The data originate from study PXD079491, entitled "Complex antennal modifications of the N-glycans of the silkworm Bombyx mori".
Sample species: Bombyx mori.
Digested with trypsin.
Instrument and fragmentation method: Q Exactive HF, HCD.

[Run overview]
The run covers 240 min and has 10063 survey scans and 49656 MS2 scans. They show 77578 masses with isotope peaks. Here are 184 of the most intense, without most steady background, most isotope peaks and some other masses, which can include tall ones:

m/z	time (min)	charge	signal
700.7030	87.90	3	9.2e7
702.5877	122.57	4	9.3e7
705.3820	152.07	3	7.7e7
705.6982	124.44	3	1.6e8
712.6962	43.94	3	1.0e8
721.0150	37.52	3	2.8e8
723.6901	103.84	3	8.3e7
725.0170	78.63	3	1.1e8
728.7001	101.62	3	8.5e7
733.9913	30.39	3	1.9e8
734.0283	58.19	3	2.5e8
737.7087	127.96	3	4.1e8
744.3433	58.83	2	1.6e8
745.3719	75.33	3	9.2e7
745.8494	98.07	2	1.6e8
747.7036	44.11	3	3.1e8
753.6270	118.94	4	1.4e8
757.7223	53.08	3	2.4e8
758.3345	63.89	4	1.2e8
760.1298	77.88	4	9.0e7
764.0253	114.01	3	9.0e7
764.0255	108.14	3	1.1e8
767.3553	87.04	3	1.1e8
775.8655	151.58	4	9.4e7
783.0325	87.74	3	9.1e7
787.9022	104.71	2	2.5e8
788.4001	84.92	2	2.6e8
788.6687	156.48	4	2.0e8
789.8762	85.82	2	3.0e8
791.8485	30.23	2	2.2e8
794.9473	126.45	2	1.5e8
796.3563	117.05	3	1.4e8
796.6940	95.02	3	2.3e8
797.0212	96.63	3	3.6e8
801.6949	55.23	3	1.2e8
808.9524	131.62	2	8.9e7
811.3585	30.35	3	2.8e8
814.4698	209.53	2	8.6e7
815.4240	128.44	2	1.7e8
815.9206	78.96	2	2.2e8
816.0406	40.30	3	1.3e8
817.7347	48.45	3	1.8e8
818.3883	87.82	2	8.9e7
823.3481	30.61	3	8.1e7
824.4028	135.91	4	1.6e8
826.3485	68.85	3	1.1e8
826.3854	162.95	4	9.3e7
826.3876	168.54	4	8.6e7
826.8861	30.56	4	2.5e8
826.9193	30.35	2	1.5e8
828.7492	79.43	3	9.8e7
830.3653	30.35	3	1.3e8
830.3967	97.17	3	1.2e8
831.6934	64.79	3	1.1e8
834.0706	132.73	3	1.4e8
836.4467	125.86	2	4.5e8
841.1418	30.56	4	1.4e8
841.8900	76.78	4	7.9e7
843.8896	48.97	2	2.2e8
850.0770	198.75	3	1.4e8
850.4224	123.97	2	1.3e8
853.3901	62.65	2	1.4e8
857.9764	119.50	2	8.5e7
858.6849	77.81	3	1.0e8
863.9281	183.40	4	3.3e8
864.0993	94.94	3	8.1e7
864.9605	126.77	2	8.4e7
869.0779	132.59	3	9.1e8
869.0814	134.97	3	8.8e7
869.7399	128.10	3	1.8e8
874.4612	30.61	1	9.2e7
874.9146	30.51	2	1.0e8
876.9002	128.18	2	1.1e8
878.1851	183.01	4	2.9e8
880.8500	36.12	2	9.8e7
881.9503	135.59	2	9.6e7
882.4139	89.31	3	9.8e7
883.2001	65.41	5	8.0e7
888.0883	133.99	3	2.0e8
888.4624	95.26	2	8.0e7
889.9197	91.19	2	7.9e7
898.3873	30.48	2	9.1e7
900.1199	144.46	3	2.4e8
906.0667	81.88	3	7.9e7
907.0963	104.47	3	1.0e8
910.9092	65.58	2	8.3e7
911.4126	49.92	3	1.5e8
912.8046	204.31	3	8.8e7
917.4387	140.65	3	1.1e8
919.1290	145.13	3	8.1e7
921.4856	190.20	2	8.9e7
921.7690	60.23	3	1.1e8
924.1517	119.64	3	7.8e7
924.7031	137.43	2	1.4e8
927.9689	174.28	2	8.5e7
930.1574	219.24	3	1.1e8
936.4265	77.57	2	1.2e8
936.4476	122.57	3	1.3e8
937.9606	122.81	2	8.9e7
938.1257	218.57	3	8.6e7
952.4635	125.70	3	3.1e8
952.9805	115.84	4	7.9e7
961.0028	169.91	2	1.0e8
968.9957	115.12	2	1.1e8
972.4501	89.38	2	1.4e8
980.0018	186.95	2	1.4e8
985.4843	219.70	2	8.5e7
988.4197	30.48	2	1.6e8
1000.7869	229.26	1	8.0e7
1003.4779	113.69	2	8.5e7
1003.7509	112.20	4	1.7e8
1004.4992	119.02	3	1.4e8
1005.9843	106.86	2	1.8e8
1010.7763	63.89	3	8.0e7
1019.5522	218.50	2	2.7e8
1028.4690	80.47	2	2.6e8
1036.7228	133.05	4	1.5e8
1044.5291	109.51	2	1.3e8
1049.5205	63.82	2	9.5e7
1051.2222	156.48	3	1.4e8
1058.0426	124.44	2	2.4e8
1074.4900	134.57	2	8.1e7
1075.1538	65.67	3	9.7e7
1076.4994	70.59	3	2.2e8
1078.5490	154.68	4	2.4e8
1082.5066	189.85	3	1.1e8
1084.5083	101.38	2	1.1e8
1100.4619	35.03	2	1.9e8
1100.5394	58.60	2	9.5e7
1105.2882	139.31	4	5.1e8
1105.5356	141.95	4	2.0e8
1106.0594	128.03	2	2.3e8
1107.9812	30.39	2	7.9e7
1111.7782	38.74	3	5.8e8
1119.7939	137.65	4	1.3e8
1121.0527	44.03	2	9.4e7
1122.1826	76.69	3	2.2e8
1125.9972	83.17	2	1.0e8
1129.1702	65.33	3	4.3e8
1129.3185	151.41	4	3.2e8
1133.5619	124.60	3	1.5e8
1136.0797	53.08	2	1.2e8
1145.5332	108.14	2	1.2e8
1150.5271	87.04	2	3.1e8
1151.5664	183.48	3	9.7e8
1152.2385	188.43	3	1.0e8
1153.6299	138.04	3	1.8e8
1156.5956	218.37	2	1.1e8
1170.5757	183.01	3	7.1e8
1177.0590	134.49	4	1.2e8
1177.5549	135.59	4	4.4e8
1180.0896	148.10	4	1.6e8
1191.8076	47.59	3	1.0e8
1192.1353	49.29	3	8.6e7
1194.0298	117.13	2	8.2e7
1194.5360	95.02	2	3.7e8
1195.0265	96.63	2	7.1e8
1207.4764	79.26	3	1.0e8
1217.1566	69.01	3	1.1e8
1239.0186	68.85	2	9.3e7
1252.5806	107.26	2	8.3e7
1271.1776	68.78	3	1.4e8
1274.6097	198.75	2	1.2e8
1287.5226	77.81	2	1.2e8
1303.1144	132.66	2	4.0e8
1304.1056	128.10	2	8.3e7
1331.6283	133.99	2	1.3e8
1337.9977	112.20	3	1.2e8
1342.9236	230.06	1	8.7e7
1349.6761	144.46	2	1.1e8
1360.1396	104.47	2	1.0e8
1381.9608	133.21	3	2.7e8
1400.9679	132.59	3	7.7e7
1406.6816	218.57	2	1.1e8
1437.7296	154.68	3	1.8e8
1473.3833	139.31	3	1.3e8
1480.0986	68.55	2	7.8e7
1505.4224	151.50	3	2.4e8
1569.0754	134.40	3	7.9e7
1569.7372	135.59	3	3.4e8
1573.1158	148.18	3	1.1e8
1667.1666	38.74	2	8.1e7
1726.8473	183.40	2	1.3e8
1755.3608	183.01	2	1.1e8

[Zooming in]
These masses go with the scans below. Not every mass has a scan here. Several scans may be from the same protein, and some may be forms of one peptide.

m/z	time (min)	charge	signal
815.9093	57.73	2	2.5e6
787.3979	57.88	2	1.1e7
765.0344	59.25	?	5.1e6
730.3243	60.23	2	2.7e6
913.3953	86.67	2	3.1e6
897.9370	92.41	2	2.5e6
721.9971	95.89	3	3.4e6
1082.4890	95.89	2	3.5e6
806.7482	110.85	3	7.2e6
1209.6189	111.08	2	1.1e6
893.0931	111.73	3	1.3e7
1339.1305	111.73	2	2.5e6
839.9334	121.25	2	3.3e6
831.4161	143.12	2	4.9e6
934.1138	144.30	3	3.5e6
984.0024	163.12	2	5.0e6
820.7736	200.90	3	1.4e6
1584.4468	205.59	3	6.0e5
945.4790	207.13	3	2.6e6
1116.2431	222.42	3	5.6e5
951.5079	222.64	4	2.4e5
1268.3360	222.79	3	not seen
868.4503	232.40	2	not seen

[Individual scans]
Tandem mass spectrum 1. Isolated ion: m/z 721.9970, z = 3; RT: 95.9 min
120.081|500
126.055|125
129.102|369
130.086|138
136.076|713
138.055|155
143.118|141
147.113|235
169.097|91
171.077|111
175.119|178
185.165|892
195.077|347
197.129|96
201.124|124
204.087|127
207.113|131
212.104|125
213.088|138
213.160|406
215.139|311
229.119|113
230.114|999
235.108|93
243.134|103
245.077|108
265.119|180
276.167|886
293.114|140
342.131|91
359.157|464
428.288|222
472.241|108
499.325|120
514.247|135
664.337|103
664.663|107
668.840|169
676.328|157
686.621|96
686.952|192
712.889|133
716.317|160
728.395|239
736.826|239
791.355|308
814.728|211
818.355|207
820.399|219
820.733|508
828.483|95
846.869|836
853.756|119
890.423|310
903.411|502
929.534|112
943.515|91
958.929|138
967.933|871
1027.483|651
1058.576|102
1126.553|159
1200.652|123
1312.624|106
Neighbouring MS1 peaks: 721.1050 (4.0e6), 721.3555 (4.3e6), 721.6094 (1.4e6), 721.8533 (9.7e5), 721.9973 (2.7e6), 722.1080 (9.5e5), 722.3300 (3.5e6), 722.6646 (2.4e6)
Marked peaks: y1 +R (175.119) | y2 +T (276.167) | y6 (676.328) | y7 +D (791.355) | y8 +V (890.423) | y9 +H (1027.483) | y9(2+) (514.247) | y10 +V (1126.553) | y12 +DA (1312.624) | y13(2+) +C[Carbamidomethyl] (736.826) | y14(2+) +Y (818.355) | y15(2+) +G (846.869) | y16(2+) +L (903.411) | y17(2+) +E (967.933) | b2 +TQ (230.114) | b3 +E (359.157) | b4 +L (472.241) | y17-H2O(2+) (958.929) | b2-H2O (212.104) | b2-NH3 (213.088) | b3-NH3 (342.131) | parent-NH3(3+) (716.317) | internal EV-CO (201.124) | internal EL-CO (215.139) | internal EV (229.119) | internal EL (243.134) | internal DE (245.077) | Imm-Y (136.076)
Proposed sequence: TQELGYC[Carbamidomethyl]DAVHVDEVGDTR
Confidence in the match: 99%

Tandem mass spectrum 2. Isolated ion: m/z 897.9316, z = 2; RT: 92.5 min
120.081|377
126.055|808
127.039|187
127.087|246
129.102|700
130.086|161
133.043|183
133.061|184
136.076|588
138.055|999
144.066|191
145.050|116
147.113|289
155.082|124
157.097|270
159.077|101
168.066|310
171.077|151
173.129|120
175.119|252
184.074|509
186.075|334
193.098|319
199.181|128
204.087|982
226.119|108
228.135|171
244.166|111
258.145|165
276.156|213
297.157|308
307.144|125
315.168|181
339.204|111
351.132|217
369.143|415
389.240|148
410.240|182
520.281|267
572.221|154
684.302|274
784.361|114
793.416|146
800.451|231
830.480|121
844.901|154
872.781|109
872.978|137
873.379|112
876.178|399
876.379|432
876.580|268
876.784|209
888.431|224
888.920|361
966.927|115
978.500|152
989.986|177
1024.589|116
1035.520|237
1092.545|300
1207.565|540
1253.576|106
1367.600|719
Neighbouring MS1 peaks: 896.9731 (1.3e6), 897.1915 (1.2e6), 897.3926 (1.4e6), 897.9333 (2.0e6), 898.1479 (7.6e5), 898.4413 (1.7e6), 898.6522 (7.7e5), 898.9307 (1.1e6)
Marked peaks: y1 +K (147.113) | y2 +E (276.156) | y3 +I (389.240) | y4 +M (520.281) | y7 +SSV (793.416) | y10 +GGA (978.500) | y11 +G (1035.520) | y12 +G (1092.545) | y13 +N[Deamidated] (1207.565) | y14 +C[Carbamidomethyl] (1367.600) | y14(2+) (684.302) | y16(2+) +SI (784.361) | b2 +GV (157.097) | b3 +A (228.135) | b4 +S (315.168) | y1-NH3 (130.086) | y2-H2O (258.145) | b4-H2O (297.157) | b5-H2O (410.240) | a2 (129.102) | parent-H2O(2+) (888.920) | Imm-C(cam) (133.043)
Proposed sequence: GVASIC[Carbamidomethyl]N[Deamidated]GGGGASSVMIEK
Confidence in the match: 99%

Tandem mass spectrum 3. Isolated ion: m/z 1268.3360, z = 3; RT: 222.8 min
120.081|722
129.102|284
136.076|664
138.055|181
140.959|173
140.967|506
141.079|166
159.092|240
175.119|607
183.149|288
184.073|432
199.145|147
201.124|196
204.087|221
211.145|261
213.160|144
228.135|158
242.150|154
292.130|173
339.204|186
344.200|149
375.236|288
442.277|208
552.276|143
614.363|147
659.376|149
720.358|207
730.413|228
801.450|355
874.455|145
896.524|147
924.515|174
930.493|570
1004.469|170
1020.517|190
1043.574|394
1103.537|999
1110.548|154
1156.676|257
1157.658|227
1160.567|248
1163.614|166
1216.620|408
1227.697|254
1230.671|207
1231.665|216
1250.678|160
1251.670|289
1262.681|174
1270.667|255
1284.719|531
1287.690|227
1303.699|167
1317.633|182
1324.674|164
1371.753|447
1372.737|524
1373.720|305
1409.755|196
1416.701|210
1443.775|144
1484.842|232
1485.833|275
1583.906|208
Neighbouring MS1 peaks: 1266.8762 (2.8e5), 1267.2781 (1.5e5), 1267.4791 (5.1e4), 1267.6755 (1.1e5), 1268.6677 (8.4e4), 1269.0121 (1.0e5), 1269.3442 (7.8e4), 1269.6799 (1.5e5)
Marked peaks: y1 +R (175.119) | y5 (659.376) | y6 +A (730.413) | y7 +A (801.450) | y8 +E (930.493) | y9 +L (1043.574) | y11 +AL (1227.697) | y12 +G (1284.719) | y13 +S (1371.753) | y14 +L (1484.842) | y15 +V (1583.906) | b3 +LMV (344.200) | b8 (874.455) | b12 (1317.633) | b13 +V (1416.701) | internal GAL (242.150) | Imm-F (120.081) | y14 isotope (1485.833)
Proposed sequence: LMVLASQMQDAEVGDGTNFVIVLSGALLEAAEELLR
Confidence in the match: 90%

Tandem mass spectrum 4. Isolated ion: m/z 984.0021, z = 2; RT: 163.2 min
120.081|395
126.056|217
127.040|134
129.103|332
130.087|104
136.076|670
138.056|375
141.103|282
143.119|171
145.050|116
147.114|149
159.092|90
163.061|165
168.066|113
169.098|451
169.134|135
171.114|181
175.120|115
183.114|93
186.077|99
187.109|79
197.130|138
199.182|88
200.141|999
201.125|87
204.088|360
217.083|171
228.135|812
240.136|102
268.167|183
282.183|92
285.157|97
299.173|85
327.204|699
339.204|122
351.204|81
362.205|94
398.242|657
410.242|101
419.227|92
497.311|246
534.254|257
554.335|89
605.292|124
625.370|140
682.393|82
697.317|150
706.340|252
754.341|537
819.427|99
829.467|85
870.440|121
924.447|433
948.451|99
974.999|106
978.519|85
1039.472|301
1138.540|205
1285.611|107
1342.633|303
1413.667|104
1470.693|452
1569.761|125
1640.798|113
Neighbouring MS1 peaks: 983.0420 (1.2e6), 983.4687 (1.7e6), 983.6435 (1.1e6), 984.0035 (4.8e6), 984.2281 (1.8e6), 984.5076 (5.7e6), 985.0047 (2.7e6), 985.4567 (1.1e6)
Marked peaks: y1 +K (147.114) | y3 +NT (362.205) | y5 +GD (534.254) | y6 +Y (697.317) | y7 +G (754.341) | y9 +GL (924.447) | y10 +D (1039.472) | y11 +V (1138.540) | y12 +F (1285.611) | y13 +G (1342.633) | y14 +A (1413.667) | y15 +G (1470.693) | y16 +V (1569.761) | y17 +A (1640.798) | y18(2+) +V (870.440) | b2 +NI (228.135) | b3 +V (327.204) | b4 +A (398.242) | b5 +V (497.311) | b6 +G (554.335) | b7 +A (625.370) | b8 +G (682.393) | b9 +F (829.467) | y1-H2O (129.103) | y1-NH3 (130.087) | a2 (200.141) | parent-H2O(2+) (974.999) | internal VA-CO (143.119) | internal VA (171.114) | internal VGAG (285.157) | internal AVGA (299.173) | Imm-F (120.081) | Imm-Y (136.076)
Proposed sequence: NIVAVGAGFVDGLGYGDNTK
Confidence in the match: 99%

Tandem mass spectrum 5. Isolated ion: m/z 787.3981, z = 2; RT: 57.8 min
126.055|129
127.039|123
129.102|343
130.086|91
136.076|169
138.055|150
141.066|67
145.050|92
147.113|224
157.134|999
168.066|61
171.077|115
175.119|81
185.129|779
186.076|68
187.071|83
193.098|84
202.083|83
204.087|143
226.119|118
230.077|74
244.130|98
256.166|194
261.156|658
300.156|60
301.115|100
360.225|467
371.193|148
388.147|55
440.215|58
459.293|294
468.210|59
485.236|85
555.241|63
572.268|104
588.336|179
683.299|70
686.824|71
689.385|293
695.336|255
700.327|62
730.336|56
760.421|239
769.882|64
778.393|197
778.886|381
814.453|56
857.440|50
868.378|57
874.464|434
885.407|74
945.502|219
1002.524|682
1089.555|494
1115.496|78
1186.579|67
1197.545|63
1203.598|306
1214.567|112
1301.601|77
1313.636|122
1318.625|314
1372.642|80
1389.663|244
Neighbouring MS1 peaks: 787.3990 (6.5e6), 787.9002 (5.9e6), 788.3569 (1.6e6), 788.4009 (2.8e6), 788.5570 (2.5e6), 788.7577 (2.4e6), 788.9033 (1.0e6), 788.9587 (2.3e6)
Marked peaks: y1 +K (147.113) | y2 +N (261.156) | y3 +V (360.225) | y4 +V (459.293) | y5 +E (588.336) | y6 +T (689.385) | y7 +A (760.421) | y8 +N (874.464) | y9 +A (945.502) | y10 +G (1002.524) | y11 +S (1089.555) | y12 +N (1203.598) | y13 +D (1318.625) | y14 +A (1389.663) | y14(2+) (695.336) | b2 +AL (185.129) | b3 +A (256.166) | b4 +D (371.193) | b5 +N (485.236) | b6 +S (572.268) | b8 +GA (700.327) | b10 +NA (885.407) | b12 +TE (1115.496) | b13 +V (1214.567) | b14 +V (1313.636) | y1-H2O (129.102) | y1-NH3 (130.086) | y2-NH3 (244.130) | y8-NH3 (857.440) | y12-NH3 (1186.579) | y13-NH3 (1301.601) | y14-NH3 (1372.642) | y14-NH3(2+) (686.824) | b5-NH3 (468.210) | b6-NH3 (555.241) | b8-NH3 (683.299) | b10-NH3 (868.378) | b13-NH3 (1197.545) | a2 (157.134) | parent-H2O(2+) (778.393) | parent-NH3(2+) (778.886) | internal AD (187.071) | internal NS (202.083) | internal DN (230.077) | internal LAD (300.156) | internal ADN (301.115) | internal ADNS (388.147)
Proposed sequence: ALADNSGANATEVVNK
Confidence in the match: 99%

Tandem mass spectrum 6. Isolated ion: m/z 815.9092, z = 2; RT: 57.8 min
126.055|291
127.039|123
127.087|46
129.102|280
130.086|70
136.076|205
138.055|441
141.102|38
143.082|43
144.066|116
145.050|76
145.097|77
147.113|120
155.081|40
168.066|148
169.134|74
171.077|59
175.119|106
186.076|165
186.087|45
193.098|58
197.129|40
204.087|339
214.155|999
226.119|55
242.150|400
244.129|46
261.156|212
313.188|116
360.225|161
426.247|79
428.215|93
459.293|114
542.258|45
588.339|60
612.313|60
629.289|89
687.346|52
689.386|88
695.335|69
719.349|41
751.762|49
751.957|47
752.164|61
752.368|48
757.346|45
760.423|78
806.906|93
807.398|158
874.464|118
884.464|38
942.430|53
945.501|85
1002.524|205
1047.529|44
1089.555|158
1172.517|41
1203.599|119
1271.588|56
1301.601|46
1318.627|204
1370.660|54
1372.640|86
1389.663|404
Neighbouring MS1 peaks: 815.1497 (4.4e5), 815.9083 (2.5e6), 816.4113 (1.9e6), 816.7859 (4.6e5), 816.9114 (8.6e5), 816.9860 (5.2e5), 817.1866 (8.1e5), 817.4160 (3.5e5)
Marked peaks: y1 +K (147.113) | y2 +N (261.156) | y3 +V (360.225) | y4 +V (459.293) | y5 +E (588.339) | y6 +T (689.386) | y7 +A (760.423) | y8 +N (874.464) | y9 +A (945.501) | y10 +G (1002.524) | y11 +S (1089.555) | y12 +N (1203.599) | y13 +D (1318.627) | y14 +A (1389.663) | y14(2+) (695.335) | b2 +[Carbamidomethyl]-AL (242.150) | b3 +A (313.188) | b4 +D (428.215) | b5 +N (542.258) | b6 +S (629.289) | b8 +GA (757.346) | b10 +NA (942.430) | b12 +TE (1172.517) | b13 +V (1271.588) | b14 +V (1370.660) | y1-H2O (129.102) | y1-NH3 (130.086) | y2-NH3 (244.129) | y13-NH3 (1301.601) | y14-NH3 (1372.640) | a2 (214.155) | parent-H2O(2+) (806.906) | parent-NH3(2+) (807.398) | internal AN (186.087)
Proposed sequence: [Carbamidomethyl]-ALADNSGANATEVVNK
Confidence in the match: 50%

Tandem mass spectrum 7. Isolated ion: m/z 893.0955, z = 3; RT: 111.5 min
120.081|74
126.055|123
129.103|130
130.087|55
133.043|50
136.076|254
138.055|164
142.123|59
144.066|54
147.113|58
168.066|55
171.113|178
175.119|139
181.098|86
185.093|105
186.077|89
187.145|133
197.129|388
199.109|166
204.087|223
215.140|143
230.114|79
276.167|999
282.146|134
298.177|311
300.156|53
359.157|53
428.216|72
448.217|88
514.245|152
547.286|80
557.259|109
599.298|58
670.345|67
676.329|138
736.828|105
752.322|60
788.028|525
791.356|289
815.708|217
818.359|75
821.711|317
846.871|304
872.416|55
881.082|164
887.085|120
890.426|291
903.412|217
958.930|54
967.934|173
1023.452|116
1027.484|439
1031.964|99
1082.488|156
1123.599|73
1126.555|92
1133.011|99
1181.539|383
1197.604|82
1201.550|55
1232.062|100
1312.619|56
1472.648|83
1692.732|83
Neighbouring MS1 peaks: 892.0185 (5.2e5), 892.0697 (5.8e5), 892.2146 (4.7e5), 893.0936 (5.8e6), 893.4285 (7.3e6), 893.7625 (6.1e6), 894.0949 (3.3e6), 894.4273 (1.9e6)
Against scan 1, this peptide measures about 513.30 Da heavier. Shared peaks include scan 1's y9(2+), y10, y12, y13(2+), y14(2+), y15(2+), y16(2+) and y17(2+).
Marked peaks: y1 +R (175.119) | y2 +T (276.167) | y4 +GD (448.217) | y5 +V (547.286) | y6 +E (676.329) | y7 +D (791.356) | y8 +V (890.426) | y9 +H (1027.484) | y9(2+) (514.245) | y10 +V (1126.555) | y11(2+) +A (599.298) | y12 +D (1312.619) | y13 +C[Carbamidomethyl] (1472.648) | y13(2+) (736.828) | y14(2+) +Y (818.359) | y15 +G (1692.732) | y15(2+) (846.871) | y16(2+) +L (903.412) | y17(2+) +E (967.934) | y18(2+) +Q (1031.964) | y19(2+) +T (1082.488) | y20(2+) +T (1133.011) | y21(2+) +P (1181.539) | y21(3+) (788.028) | y22(2+) +T (1232.062) | y22(3+) (821.711) | b2 +LT (215.140) | b22(2+) (1201.550) | y8-H2O (872.416) | y17-H2O(2+) (958.930) | y18-NH3(2+) (1023.452) | b2-H2O (197.129) | b3-H2O (298.177) | a2 (187.145) | parent-H2O(3+) (887.085) | internal LG (171.113) | internal TP-H2O (181.098) | internal TP (199.109) | internal TQ (230.114) | internal TTP-H2O (282.146) | internal TTP (300.156) | internal TQE (359.157) | internal PTTQ (428.216) | internal PTTQE (557.259) | internal PTTQEL (670.345) | Imm-C(cam) (133.043) | Imm-Y (136.076)
Proposed sequence: LTTPTTQELGYC[Carbamidomethyl]DAVHVDEVGDTR
Confidence in the match: 99%

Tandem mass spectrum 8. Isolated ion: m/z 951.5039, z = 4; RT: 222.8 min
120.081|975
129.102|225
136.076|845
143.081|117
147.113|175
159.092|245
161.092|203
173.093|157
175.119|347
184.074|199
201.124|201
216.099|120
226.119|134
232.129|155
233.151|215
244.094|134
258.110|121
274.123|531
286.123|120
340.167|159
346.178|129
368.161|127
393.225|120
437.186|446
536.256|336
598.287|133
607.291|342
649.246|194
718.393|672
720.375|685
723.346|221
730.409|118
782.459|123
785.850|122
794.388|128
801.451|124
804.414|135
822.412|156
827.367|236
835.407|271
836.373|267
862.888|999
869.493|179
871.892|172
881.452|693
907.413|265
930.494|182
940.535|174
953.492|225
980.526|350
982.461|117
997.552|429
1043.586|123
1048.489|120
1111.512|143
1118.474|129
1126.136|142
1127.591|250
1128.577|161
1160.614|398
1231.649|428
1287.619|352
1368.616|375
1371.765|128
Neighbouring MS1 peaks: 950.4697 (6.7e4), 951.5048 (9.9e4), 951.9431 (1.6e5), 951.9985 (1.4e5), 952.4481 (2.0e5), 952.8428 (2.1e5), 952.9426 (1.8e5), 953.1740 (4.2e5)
The same neutral mass as scan 3, at another charge and at about the same time. The peaks in common include that scan's y1, y6, y7, y8, y9 and y13.
Marked peaks: y1 +R (175.119) | y6 (730.409) | y7 +A (801.451) | y8 +E (930.494) | y9 +L (1043.586) | y13 (1371.765) | Imm-F (120.081)
Proposed sequence: LMVLASQMQDAEVGDGTNFVIVLSGALLEAAEELLR
Confidence in the match: 60%

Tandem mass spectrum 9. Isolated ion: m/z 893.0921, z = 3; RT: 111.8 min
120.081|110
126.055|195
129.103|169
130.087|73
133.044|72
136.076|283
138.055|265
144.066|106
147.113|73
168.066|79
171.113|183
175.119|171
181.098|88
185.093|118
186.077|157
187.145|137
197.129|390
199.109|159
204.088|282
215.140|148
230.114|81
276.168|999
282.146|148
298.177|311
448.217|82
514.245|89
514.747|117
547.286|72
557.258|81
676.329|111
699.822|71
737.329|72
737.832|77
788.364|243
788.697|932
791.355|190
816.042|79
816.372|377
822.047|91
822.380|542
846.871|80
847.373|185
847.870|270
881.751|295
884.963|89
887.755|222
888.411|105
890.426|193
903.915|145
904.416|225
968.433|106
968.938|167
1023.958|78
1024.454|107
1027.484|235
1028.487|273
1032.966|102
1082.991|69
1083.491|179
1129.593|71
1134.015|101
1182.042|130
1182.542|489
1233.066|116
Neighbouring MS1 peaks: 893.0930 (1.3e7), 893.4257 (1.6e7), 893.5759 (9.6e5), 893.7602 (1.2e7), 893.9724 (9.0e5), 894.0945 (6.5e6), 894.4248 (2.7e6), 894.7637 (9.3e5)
The same precursor as scan 7 and at about the same time. Shared peaks include that scan's y4, y5, y6, y7, y8, y9, y9(2+) and y15(2+).
Marked peaks: y1 +R (175.119) | y2 +T (276.168) | y4 +GD (448.217) | y5 +V (547.286) | y6 +E (676.329) | y7 +D (791.355) | y8 +V (890.426) | y9 +H (1027.484) | y9(2+) (514.245) | y15(2+) (846.871) | b2 +LT (215.140) | b2-H2O (197.129) | b3-H2O (298.177) | a2 (187.145) | internal PTTQE (557.258) | Imm-C(cam) (133.044) | Imm-Y (136.076) | y9 isotope (1028.487)
Proposed sequence: LTTPTTQELGYC[Carbamidomethyl]DAVHVDEVGDTR
Confidence in the match: 90%

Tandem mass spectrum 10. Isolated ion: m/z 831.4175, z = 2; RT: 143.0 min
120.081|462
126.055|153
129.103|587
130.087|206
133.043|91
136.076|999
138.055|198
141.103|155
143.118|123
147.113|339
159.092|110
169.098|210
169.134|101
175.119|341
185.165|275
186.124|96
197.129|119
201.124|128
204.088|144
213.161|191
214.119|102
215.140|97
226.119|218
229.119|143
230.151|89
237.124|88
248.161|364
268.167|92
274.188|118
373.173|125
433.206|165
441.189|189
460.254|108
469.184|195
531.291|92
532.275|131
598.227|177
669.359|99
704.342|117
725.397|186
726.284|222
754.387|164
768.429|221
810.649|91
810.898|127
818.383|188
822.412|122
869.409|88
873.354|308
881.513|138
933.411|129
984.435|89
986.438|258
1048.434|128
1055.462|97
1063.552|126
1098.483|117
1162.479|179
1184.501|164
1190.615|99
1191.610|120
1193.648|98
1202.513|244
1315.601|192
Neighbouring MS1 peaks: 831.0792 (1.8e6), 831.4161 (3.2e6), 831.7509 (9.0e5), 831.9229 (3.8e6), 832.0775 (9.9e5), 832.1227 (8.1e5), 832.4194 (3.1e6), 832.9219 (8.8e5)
Marked peaks: y1 +K (147.113) | y2 +T (248.161) | y10 (1193.648) | b4 (469.184) | b5 +E (598.227) | b6 +Q (726.284) | b7 +F (873.354) | b8 +I (986.438) | b10 +SE (1202.513) | b11 +L (1315.601) | y1-H2O (129.103) | y1-NH3 (130.087) | y2-H2O (230.151) | b9-H2O (1055.462) | b10-H2O (1184.501) | a4 (441.189) | parent-H2O(2+) (822.412) | Imm-F (120.081) | Imm-Y (136.076)
Proposed sequence: [Gln->pyro-Glu]-QYGHEQFISELVTK
Confidence in the match: 99%

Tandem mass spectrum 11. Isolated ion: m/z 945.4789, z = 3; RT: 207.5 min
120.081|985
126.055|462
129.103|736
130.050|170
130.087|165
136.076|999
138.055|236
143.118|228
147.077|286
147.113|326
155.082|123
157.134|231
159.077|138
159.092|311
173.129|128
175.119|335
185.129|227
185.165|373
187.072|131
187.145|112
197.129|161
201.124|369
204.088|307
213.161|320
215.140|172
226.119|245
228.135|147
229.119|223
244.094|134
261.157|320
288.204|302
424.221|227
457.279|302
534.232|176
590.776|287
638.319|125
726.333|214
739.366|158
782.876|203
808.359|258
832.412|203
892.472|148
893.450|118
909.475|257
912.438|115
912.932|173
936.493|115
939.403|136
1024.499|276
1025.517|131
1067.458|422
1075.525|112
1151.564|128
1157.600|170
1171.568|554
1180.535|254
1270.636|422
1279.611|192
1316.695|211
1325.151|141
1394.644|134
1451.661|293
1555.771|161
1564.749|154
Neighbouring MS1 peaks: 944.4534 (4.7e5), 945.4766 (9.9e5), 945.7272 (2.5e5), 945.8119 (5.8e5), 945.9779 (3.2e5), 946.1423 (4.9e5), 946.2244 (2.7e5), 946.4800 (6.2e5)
Marked peaks: y1 +K (147.113) | y2 +N (261.157) | y3 +Y (424.221) | y5 +DV (638.319) | y6 +T (739.366) | y8 +GL (909.475) | y9 +D (1024.499) | y10 +F (1171.568) | y11 +V (1270.636) | y14 +DGI (1555.771) | b8 (808.359) | b9 +M (939.403) | b10 +Q (1067.458) | b10(2+) (534.232) | b11(2+) +L (590.776) | b12 +V (1279.611) | b13 +D (1394.644) | b14 +G (1451.661) | b14(2+) (726.333) | b15 +I (1564.749) | b15(2+) (782.876) | b16(2+) +V (832.412) | y1-H2O (129.103) | y1-NH3 (130.087) | internal GE-CO (159.077) | internal LV-CO (185.165) | internal GE (187.072) | internal LT-CO (187.145) | internal LT-H2O (197.129) | internal LV (213.161) | internal LT (215.140) | Imm-F (120.081) | Imm-Y (136.076)
Proposed sequence: RGETSYGGMQLVDGIVFDGLTDVYNK
Confidence in the match: 99%

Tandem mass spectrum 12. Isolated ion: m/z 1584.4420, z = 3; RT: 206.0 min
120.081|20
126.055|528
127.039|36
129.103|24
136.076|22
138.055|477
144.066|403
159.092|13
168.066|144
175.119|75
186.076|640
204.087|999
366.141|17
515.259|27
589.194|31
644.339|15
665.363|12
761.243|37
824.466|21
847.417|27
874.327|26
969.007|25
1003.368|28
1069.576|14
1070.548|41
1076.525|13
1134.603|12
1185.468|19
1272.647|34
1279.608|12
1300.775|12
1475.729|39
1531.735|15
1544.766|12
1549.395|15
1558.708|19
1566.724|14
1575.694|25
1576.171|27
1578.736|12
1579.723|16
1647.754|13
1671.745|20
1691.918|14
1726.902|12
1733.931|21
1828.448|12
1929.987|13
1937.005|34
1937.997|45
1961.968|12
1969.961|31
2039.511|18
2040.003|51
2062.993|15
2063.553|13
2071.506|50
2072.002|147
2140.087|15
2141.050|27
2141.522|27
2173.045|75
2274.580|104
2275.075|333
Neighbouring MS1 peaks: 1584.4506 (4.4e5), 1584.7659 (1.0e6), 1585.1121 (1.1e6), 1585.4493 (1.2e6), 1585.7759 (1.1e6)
Marked peaks: -
Proposed sequence: unidentified

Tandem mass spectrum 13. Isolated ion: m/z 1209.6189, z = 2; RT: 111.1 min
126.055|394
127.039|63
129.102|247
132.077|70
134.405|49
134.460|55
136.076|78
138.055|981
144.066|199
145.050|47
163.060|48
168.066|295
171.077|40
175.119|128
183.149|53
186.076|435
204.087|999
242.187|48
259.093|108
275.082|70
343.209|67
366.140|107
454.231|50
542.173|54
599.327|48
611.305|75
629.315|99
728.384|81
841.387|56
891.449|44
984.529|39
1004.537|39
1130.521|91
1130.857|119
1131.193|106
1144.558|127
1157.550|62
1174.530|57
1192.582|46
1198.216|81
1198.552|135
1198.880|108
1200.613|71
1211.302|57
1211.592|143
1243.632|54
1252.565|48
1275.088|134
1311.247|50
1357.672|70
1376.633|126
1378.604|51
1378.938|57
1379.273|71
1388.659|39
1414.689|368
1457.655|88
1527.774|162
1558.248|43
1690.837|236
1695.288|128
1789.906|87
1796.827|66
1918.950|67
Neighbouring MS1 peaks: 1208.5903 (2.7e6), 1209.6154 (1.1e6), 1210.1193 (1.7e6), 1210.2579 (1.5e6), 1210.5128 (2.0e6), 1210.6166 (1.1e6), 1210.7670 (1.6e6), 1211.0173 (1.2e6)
Marked peaks: y1 +R (175.119) | y3 +PA (343.209) | y6 +GQA (599.327) | y10 (984.529) | y11 +C[Carbamidomethyl] (1144.558) | y12 +V (1243.632) | y13 +N (1357.672) | y14 +G (1414.689) | y15 +I (1527.774) | y16 +Y (1690.837) | y17 +V (1789.906) | y18 +E (1918.950) | b2 +EE (259.093) | b5 +IKE (629.315) | b6 +V (728.384) | b7 +Y (891.449) | b8 +I (1004.537) | b5-H2O (611.305) | parent-H2O(2+) (1200.613) | Imm-Y (136.076)
Proposed sequence: EEIKEVYIGNVC[Carbamidomethyl]SANLGQAPAR
Confidence in the match: 99%

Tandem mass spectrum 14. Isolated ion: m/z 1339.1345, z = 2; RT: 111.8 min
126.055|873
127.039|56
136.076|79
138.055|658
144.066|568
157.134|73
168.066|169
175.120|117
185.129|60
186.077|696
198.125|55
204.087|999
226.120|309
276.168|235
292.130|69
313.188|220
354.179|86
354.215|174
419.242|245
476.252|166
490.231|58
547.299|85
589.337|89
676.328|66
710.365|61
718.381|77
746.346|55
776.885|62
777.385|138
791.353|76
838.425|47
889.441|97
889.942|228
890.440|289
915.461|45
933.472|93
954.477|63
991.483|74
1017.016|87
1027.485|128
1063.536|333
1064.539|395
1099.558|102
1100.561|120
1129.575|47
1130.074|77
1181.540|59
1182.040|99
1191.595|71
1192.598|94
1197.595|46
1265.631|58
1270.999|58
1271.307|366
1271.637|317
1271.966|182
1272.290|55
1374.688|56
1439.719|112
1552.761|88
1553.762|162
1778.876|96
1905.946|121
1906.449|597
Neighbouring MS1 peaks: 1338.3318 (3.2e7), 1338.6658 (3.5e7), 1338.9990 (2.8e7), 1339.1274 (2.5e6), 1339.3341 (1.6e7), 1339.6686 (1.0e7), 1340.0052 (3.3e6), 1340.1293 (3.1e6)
Same neutral mass as scan 9, in a different charge state and at about the same time. Recurring here: scan 9's y1, y2, y6, y7 and y9.
Marked peaks: y1 +R (175.120) | y2 +T (276.168) | y6 (676.328) | y7 +D (791.353) | y9 +HV (1027.485) | y11 +AV (1197.595) | y21(2+) (1181.540) | Imm-Y (136.076) | y21(2+) isotope (1182.040)
Proposed sequence: LTTPTTQELGYC[Carbamidomethyl]DAVHVDEVGDTR
Confidence in the match: 90%

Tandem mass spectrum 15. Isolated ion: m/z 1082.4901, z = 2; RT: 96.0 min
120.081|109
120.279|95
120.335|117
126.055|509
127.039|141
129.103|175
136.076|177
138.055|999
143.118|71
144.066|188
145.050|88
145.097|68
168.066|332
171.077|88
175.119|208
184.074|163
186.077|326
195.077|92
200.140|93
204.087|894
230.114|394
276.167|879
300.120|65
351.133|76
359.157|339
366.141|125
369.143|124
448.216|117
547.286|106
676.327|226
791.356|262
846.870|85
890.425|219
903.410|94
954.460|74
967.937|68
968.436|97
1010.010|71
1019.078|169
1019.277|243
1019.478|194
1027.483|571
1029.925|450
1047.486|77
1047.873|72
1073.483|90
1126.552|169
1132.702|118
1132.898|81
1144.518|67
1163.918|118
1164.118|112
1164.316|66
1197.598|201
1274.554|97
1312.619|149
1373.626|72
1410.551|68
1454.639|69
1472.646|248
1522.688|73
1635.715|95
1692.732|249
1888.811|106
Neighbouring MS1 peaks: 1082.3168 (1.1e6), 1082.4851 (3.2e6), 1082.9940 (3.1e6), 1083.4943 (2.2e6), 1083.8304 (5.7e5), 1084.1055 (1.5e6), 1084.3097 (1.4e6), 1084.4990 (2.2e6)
The same neutral mass as scan 1, in a different charge state and at about the same time. Shared peaks include scan 1's y7, y8, y9, y10, y12, y15(2+), y16(2+) and y17(2+).
Marked peaks: y1 +R (175.119) | y2 +T (276.167) | y4 +GD (448.216) | y5 +V (547.286) | y6 +E (676.327) | y7 +D (791.356) | y8 +V (890.425) | y9 +H (1027.483) | y10 +V (1126.552) | y11 +A (1197.598) | y12 +D (1312.619) | y13 +C[Carbamidomethyl] (1472.646) | y14 +Y (1635.715) | y15 +G (1692.732) | y15(2+) (846.870) | y16(2+) +L (903.410) | y17(2+) +E (967.937) | b2 +TQ (230.114) | b3 +E (359.157) | b11 (1274.554) | b12 +V (1373.626) | b17 (1888.811) | y13-H2O (1454.639) | parent-H2O(2+) (1073.483) | Imm-Y (136.076) | y17(2+) isotope (968.436)
Proposed sequence: TQELGYC[Carbamidomethyl]DAVHVDEVGDTR
Confidence in the match: 99%

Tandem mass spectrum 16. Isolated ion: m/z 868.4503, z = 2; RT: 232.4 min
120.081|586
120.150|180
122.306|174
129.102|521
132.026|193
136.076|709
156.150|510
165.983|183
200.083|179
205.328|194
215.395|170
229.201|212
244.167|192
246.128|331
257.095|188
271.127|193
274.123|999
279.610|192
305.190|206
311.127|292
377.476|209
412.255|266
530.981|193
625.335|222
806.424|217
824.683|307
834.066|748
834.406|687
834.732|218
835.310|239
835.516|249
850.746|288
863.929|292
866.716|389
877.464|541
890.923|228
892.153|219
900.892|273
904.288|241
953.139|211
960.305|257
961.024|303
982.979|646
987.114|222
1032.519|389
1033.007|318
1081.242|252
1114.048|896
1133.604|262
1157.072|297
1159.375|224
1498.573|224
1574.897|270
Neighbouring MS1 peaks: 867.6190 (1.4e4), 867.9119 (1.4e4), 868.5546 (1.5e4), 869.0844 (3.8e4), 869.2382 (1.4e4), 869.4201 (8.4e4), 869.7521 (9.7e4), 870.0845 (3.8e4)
Marked peaks: y2 +PK (244.167) | y1-H2O (129.102) | Imm-F (120.081)
Proposed sequence: KVLEDGMAISDWFPK
Confidence in the match: 50%

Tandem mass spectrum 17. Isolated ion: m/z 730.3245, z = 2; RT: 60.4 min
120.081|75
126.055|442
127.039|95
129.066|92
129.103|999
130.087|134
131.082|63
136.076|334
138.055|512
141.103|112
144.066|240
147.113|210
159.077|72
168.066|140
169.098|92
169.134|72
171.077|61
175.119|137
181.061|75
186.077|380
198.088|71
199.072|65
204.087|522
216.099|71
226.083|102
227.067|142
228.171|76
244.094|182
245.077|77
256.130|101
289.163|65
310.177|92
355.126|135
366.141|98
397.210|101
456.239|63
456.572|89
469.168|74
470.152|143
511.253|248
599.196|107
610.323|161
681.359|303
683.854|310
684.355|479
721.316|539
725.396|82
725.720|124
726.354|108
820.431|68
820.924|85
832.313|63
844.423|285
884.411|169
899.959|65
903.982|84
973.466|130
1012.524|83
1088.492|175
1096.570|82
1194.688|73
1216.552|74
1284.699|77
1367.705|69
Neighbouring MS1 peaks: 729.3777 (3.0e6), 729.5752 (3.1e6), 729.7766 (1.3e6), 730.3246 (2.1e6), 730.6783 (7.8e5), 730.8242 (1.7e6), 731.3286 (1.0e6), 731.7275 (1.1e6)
Marked peaks: y1 +K (147.113) | y2 +Y (310.177) | y3 +S (397.210) | y4 +N (511.253) | y5 +V (610.323) | y6 +A (681.359) | y7 +Y (844.423) | y8 +E (973.466) | y9 +D (1088.492) | y10 +Q (1216.552) | b2 +QD (244.094) | y1-H2O (129.103) | y1-NH3 (130.087) | b2-H2O (226.083) | b2-NH3 (227.067) | b3-NH3 (355.126) | b4-H2O (469.168) | b4-NH3 (470.152) | b5-NH3 (599.196) | b7-H2O (832.313) | a2 (216.099) | parent-H2O(2+) (721.316) | Imm-Y (136.076)
Proposed sequence: QDQDEYAVNSYK
Confidence in the match: 99%

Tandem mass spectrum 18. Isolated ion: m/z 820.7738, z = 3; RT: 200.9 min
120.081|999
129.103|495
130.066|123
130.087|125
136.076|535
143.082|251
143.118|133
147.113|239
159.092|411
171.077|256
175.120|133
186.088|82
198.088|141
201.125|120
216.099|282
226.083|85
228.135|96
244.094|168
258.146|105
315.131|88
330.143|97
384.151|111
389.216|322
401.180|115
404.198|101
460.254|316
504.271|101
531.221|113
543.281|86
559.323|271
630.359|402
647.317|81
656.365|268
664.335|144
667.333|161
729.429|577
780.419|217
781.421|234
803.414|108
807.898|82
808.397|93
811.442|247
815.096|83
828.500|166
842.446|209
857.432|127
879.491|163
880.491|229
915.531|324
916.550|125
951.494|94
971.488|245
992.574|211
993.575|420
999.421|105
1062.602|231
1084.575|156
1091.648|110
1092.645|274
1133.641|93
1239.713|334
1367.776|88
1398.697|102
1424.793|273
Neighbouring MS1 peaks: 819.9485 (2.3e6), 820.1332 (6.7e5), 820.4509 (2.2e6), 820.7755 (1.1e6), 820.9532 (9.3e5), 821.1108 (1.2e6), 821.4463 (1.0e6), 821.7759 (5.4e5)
Marked peaks: y1 +K (147.113) | y3 +NQ (389.216) | y4 +A (460.254) | y5 +V (559.323) | y6 +A (630.359) | y7 +V (729.429) | y8 +V (828.500) | y9 +S (915.531) | y10 +F (1062.602) | y11 +A (1133.641) | b2 +KE (258.146) | b5 +DVA (543.281) | b6 +L (656.365) | b7 +W (842.446) | b8 +E (971.488) | b9 +I (1084.575) | b11(2+) +NE (664.335) | b12 +A (1398.697) | b17(2+) (951.494) | y1-H2O (129.103) | y1-NH3 (130.087) | b14-H2O(2+) (807.898) | b14-NH3(2+) (808.397) | b15-H2O(2+) (857.432) | parent-NH3(3+) (815.096) | internal AN (186.088) | internal NE-CO (216.099) | internal NE-H2O (226.083) | internal IN (228.135) | internal NE (244.094) | internal NEA (315.131) | Imm-F (120.081) | Imm-W (159.092)
Proposed sequence: KEDVALWEINEAFSVVAVANQK
Confidence in the match: 99%

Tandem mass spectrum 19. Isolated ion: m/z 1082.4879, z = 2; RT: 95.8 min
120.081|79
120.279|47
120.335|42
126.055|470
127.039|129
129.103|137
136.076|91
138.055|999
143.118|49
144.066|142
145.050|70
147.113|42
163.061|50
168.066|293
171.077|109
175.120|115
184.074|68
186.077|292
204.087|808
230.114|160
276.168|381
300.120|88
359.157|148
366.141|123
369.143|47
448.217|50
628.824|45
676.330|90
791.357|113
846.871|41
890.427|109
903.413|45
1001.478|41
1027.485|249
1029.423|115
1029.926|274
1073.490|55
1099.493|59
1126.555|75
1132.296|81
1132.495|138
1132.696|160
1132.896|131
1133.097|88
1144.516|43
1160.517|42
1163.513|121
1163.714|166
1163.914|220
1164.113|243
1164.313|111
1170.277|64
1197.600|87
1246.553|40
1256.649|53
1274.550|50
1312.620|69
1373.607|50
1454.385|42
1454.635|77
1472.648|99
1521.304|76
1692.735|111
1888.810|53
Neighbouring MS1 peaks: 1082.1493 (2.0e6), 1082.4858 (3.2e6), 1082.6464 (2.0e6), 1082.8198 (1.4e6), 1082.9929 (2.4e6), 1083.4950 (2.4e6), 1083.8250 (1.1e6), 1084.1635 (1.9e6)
The same precursor as scan 15 and at about the same time. Recurring here: that scan's y9, y10, y11, y12, y13, y15, y15(2+) and y16(2+).
Marked peaks: y1 +R (175.120) | y2 +T (276.168) | y4 +GD (448.217) | y6 +EV (676.330) | y7 +D (791.357) | y8 +V (890.427) | y9 +H (1027.485) | y10 +V (1126.555) | y11 +A (1197.600) | y12 +D (1312.620) | y13 +C[Carbamidomethyl] (1472.648) | y15 +GY (1692.735) | y15(2+) (846.871) | y16(2+) +L (903.413) | b2 +TQ (230.114) | b3 +E (359.157) | b11 (1274.550) | b17 (1888.810) | y13-H2O (1454.635) | a11 (1246.553) | parent-H2O(2+) (1073.490) | Imm-Y (136.076)
Proposed sequence: TQELGYC[Carbamidomethyl]DAVHVDEVGDTR
Confidence in the match: 99%

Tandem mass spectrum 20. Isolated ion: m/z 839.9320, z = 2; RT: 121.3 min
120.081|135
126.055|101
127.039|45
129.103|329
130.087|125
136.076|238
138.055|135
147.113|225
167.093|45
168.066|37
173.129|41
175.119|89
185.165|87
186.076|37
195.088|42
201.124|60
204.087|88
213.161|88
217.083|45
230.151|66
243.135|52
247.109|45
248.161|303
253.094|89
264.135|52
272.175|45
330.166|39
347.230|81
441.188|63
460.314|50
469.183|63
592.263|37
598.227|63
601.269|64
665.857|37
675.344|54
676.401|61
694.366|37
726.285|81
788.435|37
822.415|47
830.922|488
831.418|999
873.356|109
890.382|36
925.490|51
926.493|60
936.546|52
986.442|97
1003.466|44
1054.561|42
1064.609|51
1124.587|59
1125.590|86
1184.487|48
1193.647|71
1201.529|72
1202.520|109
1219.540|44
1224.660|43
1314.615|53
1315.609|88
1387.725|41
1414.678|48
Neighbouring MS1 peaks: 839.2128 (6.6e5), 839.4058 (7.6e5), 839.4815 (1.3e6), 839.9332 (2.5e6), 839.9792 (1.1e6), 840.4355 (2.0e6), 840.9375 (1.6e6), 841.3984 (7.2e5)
Against scan 10, this peptide measures about 17.03 Da heavier. Recurring here: scan 10's y1, y2 and y10. Moved by the same mass: scan 10's b7 to 890.382, b8 to 1003.466, b10 to 1219.540.
Marked peaks: y1 +K (147.113) | y2 +T (248.161) | y3 +V (347.230) | y4 +L (460.314) | y8 (936.546) | y9 +Q (1064.609) | y10 +E (1193.647) | y11(2+) +H (665.857) | y12 +G (1387.725) | y12(2+) (694.366) | b7 (890.382) | b8 +I (1003.466) | b10 +SE (1219.540) | y1-H2O (129.103) | y1-NH3 (130.087) | y2-H2O (230.151) | b4-NH3 (469.183) | b5-NH3 (598.227) | b6-NH3 (726.285) | b7-NH3 (873.356) | b8-NH3 (986.442) | b10-H2O (1201.529) | b10-NH3 (1202.520) | b10-H2O(2+) (601.269) | b11-H2O (1314.615) | b11-NH3 (1315.609) | b12-NH3 (1414.678) | a2 (264.135) | parent-H2O(2+) (830.922) | parent-NH3(2+) (831.418) | internal GH-CO (167.093) | internal IS-CO (173.129) | internal LV-CO (185.165) | internal GH (195.088) | internal IS (201.124) | internal LV (213.161) | internal SE (217.083) | internal EL (243.135) | internal ISE (330.166) | Imm-F (120.081) | Imm-Y (136.076)
Proposed sequence: QYGHEQFISELVTK
Confidence in the match: 99%

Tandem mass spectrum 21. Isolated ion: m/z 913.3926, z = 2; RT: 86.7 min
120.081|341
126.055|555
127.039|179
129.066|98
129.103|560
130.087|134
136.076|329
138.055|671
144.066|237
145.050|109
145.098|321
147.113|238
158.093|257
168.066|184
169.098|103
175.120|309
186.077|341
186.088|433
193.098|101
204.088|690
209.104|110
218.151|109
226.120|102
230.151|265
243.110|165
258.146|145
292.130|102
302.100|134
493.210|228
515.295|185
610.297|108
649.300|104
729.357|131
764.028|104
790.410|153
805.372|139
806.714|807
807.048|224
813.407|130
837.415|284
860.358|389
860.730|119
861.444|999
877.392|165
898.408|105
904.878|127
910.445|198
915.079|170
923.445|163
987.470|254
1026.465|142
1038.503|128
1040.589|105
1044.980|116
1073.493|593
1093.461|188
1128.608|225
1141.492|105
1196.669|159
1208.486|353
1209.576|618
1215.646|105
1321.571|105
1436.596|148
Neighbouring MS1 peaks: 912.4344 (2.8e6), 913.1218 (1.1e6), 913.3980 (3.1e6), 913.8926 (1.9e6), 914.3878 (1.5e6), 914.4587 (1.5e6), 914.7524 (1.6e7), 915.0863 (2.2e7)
Marked peaks: y1 +K (147.113) | y2 +A (218.151) | y4 +C[Carbamidomethyl]D (493.210) | y6 +GV (649.300) | y8 +NN (877.392) | y10 +SE (1093.461) | y11 +D (1208.486) | y12 +I (1321.571) | y13 +D (1436.596) | b2 +NA (186.088) | b3 +G (243.110) | y1-H2O (129.103) | y1-NH3 (130.087) | y8-NH3 (860.358) | a2 (158.093) | parent-NH3(2+) (904.878) | Imm-F (120.081)
Proposed sequence: NAGFDIDSENNGVC[Carbamidomethyl]DAK
Confidence in the match: 99%

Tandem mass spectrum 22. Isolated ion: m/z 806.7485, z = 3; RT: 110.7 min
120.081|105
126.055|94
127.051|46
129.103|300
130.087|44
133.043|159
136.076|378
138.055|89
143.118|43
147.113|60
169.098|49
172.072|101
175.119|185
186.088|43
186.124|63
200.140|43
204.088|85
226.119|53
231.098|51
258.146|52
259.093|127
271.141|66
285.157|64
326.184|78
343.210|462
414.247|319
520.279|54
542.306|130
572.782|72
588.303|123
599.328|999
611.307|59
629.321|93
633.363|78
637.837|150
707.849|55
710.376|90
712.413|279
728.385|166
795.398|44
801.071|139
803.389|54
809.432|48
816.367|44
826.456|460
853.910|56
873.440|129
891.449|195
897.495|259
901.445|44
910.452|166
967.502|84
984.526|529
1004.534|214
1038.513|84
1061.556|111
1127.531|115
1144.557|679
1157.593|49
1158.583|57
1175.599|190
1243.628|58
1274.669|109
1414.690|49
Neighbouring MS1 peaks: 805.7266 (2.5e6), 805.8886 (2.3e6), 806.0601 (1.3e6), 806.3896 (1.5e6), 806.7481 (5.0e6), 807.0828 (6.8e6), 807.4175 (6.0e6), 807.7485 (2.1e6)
The same neutral mass as scan 13, in a different charge state and at about the same time. Shared peaks include scan 13's b8, y1, y3, y6, y10, y11, y12 and y14.
Marked peaks: y1 +R (175.119) | y3 +PA (343.210) | y4 +A (414.247) | y5 +Q (542.306) | y6 +G (599.328) | y7 +L (712.413) | y8 +N (826.456) | y9 +A (897.495) | y10 +S (984.526) | y11 +C[Carbamidomethyl] (1144.557) | y11(2+) (572.782) | y12 +V (1243.628) | y14 +GN (1414.690) | y14(2+) (707.849) | b2 +EE (259.093) | b5 +IKE (629.321) | b6 +V (728.385) | b7 +Y (891.449) | b8 +I (1004.534) | b9 +G (1061.556) | b10 +N (1175.599) | b10(2+) (588.303) | b11 +V (1274.669) | b11(2+) (637.837) | b15(2+) (853.910) | b16(2+) +L (910.452) | b19(2+) +GQA (1038.513) | y3-NH3 (326.184) | y8-NH3 (809.432) | y10-NH3 (967.502) | y11-NH3 (1127.531) | b5-H2O (611.307) | b6-H2O (710.376) | b7-H2O (873.440) | b10-H2O (1157.593) | b16-H2O(2+) (901.445) | a2 (231.098) | parent-NH3(3+) (801.071) | internal AP (169.098) | internal GN (172.072) | internal AN (186.088) | internal KE (258.146) | internal GNV (271.141) | internal IGN (285.157) | internal KEVY (520.279) | Imm-C(cam) (133.043) | Imm-Y (136.076)
Proposed sequence: EEIKEVYIGNVC[Carbamidomethyl]SANLGQAPAR
Confidence in the match: 99%

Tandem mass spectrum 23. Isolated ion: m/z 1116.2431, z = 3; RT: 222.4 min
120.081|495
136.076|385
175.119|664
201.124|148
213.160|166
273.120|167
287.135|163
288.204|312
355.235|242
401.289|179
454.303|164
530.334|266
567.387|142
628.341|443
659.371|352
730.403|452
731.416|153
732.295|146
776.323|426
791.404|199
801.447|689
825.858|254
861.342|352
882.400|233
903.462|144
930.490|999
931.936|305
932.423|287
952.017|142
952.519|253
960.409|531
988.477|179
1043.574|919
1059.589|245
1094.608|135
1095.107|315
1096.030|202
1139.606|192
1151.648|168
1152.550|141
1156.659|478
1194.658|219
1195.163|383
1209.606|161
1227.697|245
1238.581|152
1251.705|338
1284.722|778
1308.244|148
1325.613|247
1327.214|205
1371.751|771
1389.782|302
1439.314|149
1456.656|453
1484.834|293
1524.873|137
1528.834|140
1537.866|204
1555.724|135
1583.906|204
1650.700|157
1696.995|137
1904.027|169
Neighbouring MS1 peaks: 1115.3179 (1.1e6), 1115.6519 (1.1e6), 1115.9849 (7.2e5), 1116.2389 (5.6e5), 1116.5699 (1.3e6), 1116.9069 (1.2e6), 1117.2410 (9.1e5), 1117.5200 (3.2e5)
Relative to scan 3, this peptide measures about 456.28 Da lighter. The peaks in common include that scan's y7, y8, y9, y11, y12, y13, y14 and y15. Moved by the same mass: scan 3's b12 to 861.342 (b8 here), b13 to 960.409 (b9 here).
Marked peaks: y1 +R (175.119) | y2 +L (288.204) | y3 +L (401.289) | y4 +E (530.334) | y5 +E (659.371) | y7 +AA (801.447) | y8 +E (930.490) | y9 +L (1043.574) | y10 +L (1156.659) | y11 +A (1227.697) | y12 +G (1284.722) | y13 +S (1371.751) | y14 +L (1484.834) | y15 +V (1583.906) | y16 +I (1696.995) | b3 +ASQ (287.135) | b7 (732.295) | b8 +E (861.342) | b9 +V (960.409) | b16 (1650.700) | internal LS (201.124) | internal VI (213.160) | internal GTN (273.120) | internal GALL (355.235) | Imm-F (120.081)
Proposed sequence: ASQMQDAEVGDGTNFVIVLSGALLEAAEELLR
Confidence in the match: 99%

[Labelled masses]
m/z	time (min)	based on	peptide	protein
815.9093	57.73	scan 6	[Carbamidomethyl]-ALADNSGANATEVVNK (only a guess)	T-complex protein 1 subunit theta (A1YM11), if the peptide is right
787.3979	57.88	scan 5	ALADNSGANATEVVNK	T-complex protein 1 subunit theta (A1YM11)
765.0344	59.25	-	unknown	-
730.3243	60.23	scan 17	QDQDEYAVNSYK	acetyl-CoA C-acetyltransferase (A5A797)
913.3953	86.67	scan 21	NAGFDIDSENNGVC[Carbamidomethyl]DAK	T-complex protein 1 subunit theta (A1YM11)
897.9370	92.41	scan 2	GVASIC[Carbamidomethyl]N[Deamidated]GGGGASSVMIEK	acetyl-CoA C-acetyltransferase (A5A797)
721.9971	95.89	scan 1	TQELGYC[Carbamidomethyl]DAVHVDEVGDTR	T-complex protein 1 subunit theta (A1YM11)
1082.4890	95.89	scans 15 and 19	TQELGYC[Carbamidomethyl]DAVHVDEVGDTR	T-complex protein 1 subunit theta (A1YM11)
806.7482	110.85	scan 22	EEIKEVYIGNVC[Carbamidomethyl]SANLGQAPAR	acetyl-CoA C-acetyltransferase (A5A797)
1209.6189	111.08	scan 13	EEIKEVYIGNVC[Carbamidomethyl]SANLGQAPAR	acetyl-CoA C-acetyltransferase (A5A797)
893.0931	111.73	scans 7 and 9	LTTPTTQELGYC[Carbamidomethyl]DAVHVDEVGDTR	T-complex protein 1 subunit theta (A1YM11)
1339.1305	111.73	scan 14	LTTPTTQELGYC[Carbamidomethyl]DAVHVDEVGDTR	T-complex protein 1 subunit theta (A1YM11)
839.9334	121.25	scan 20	QYGHEQFISELVTK	T-complex protein 1 subunit theta (A1YM11)
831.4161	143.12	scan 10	[Gln->pyro-Glu]-QYGHEQFISELVTK	T-complex protein 1 subunit theta (A1YM11)
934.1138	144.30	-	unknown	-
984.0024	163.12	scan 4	NIVAVGAGFVDGLGYGDNTK	Glycerol-3-phosphate dehydrogenase [NAD(+)] (A0A8R2HLH5)
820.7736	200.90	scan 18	KEDVALWEINEAFSVVAVANQK	acetyl-CoA C-acetyltransferase (A5A797)
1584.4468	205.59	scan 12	unknown	-
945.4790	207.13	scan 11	RGETSYGGMQLVDGIVFDGLTDVYNK	acetyl-CoA C-acetyltransferase (A5A797)
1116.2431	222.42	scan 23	ASQMQDAEVGDGTNFVIVLSGALLEAAEELLR	T-complex protein 1 subunit theta (A1YM11)
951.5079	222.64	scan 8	LMVLASQMQDAEVGDGTNFVIVLSGALLEAAEELLR (uncertain)	T-complex protein 1 subunit theta (A1YM11), if the peptide is right
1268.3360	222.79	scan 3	LMVLASQMQDAEVGDGTNFVIVLSGALLEAAEELLR	T-complex protein 1 subunit theta (A1YM11)
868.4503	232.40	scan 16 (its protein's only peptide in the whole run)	KVLEDGMAISDWFPK (uncertain)	Uncharacterized protein (A0A8R2GC88), if the peptide is right (rests on one peptide)

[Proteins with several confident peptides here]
- Scans 1, 3, 5, 7, 9, 10, 14, 15, 19, 20, 21 and 23: 7 peptides of T-complex protein 1 subunit theta (791084, A1YM11). These scans cover residues 85-120, 172-185, 336-359, 451-466 and 477-493 of its 545 residues. Scans 6 and 8 may belong here too.
- Scans 2, 11, 13, 17, 18 and 22: 5 peptides of acetyl-CoA C-acetyltransferase (AACT_Bm, A5A797). These scans cover residues 33-54, 114-139, 158-169, 293-314 and 357-375 of its 376 residues.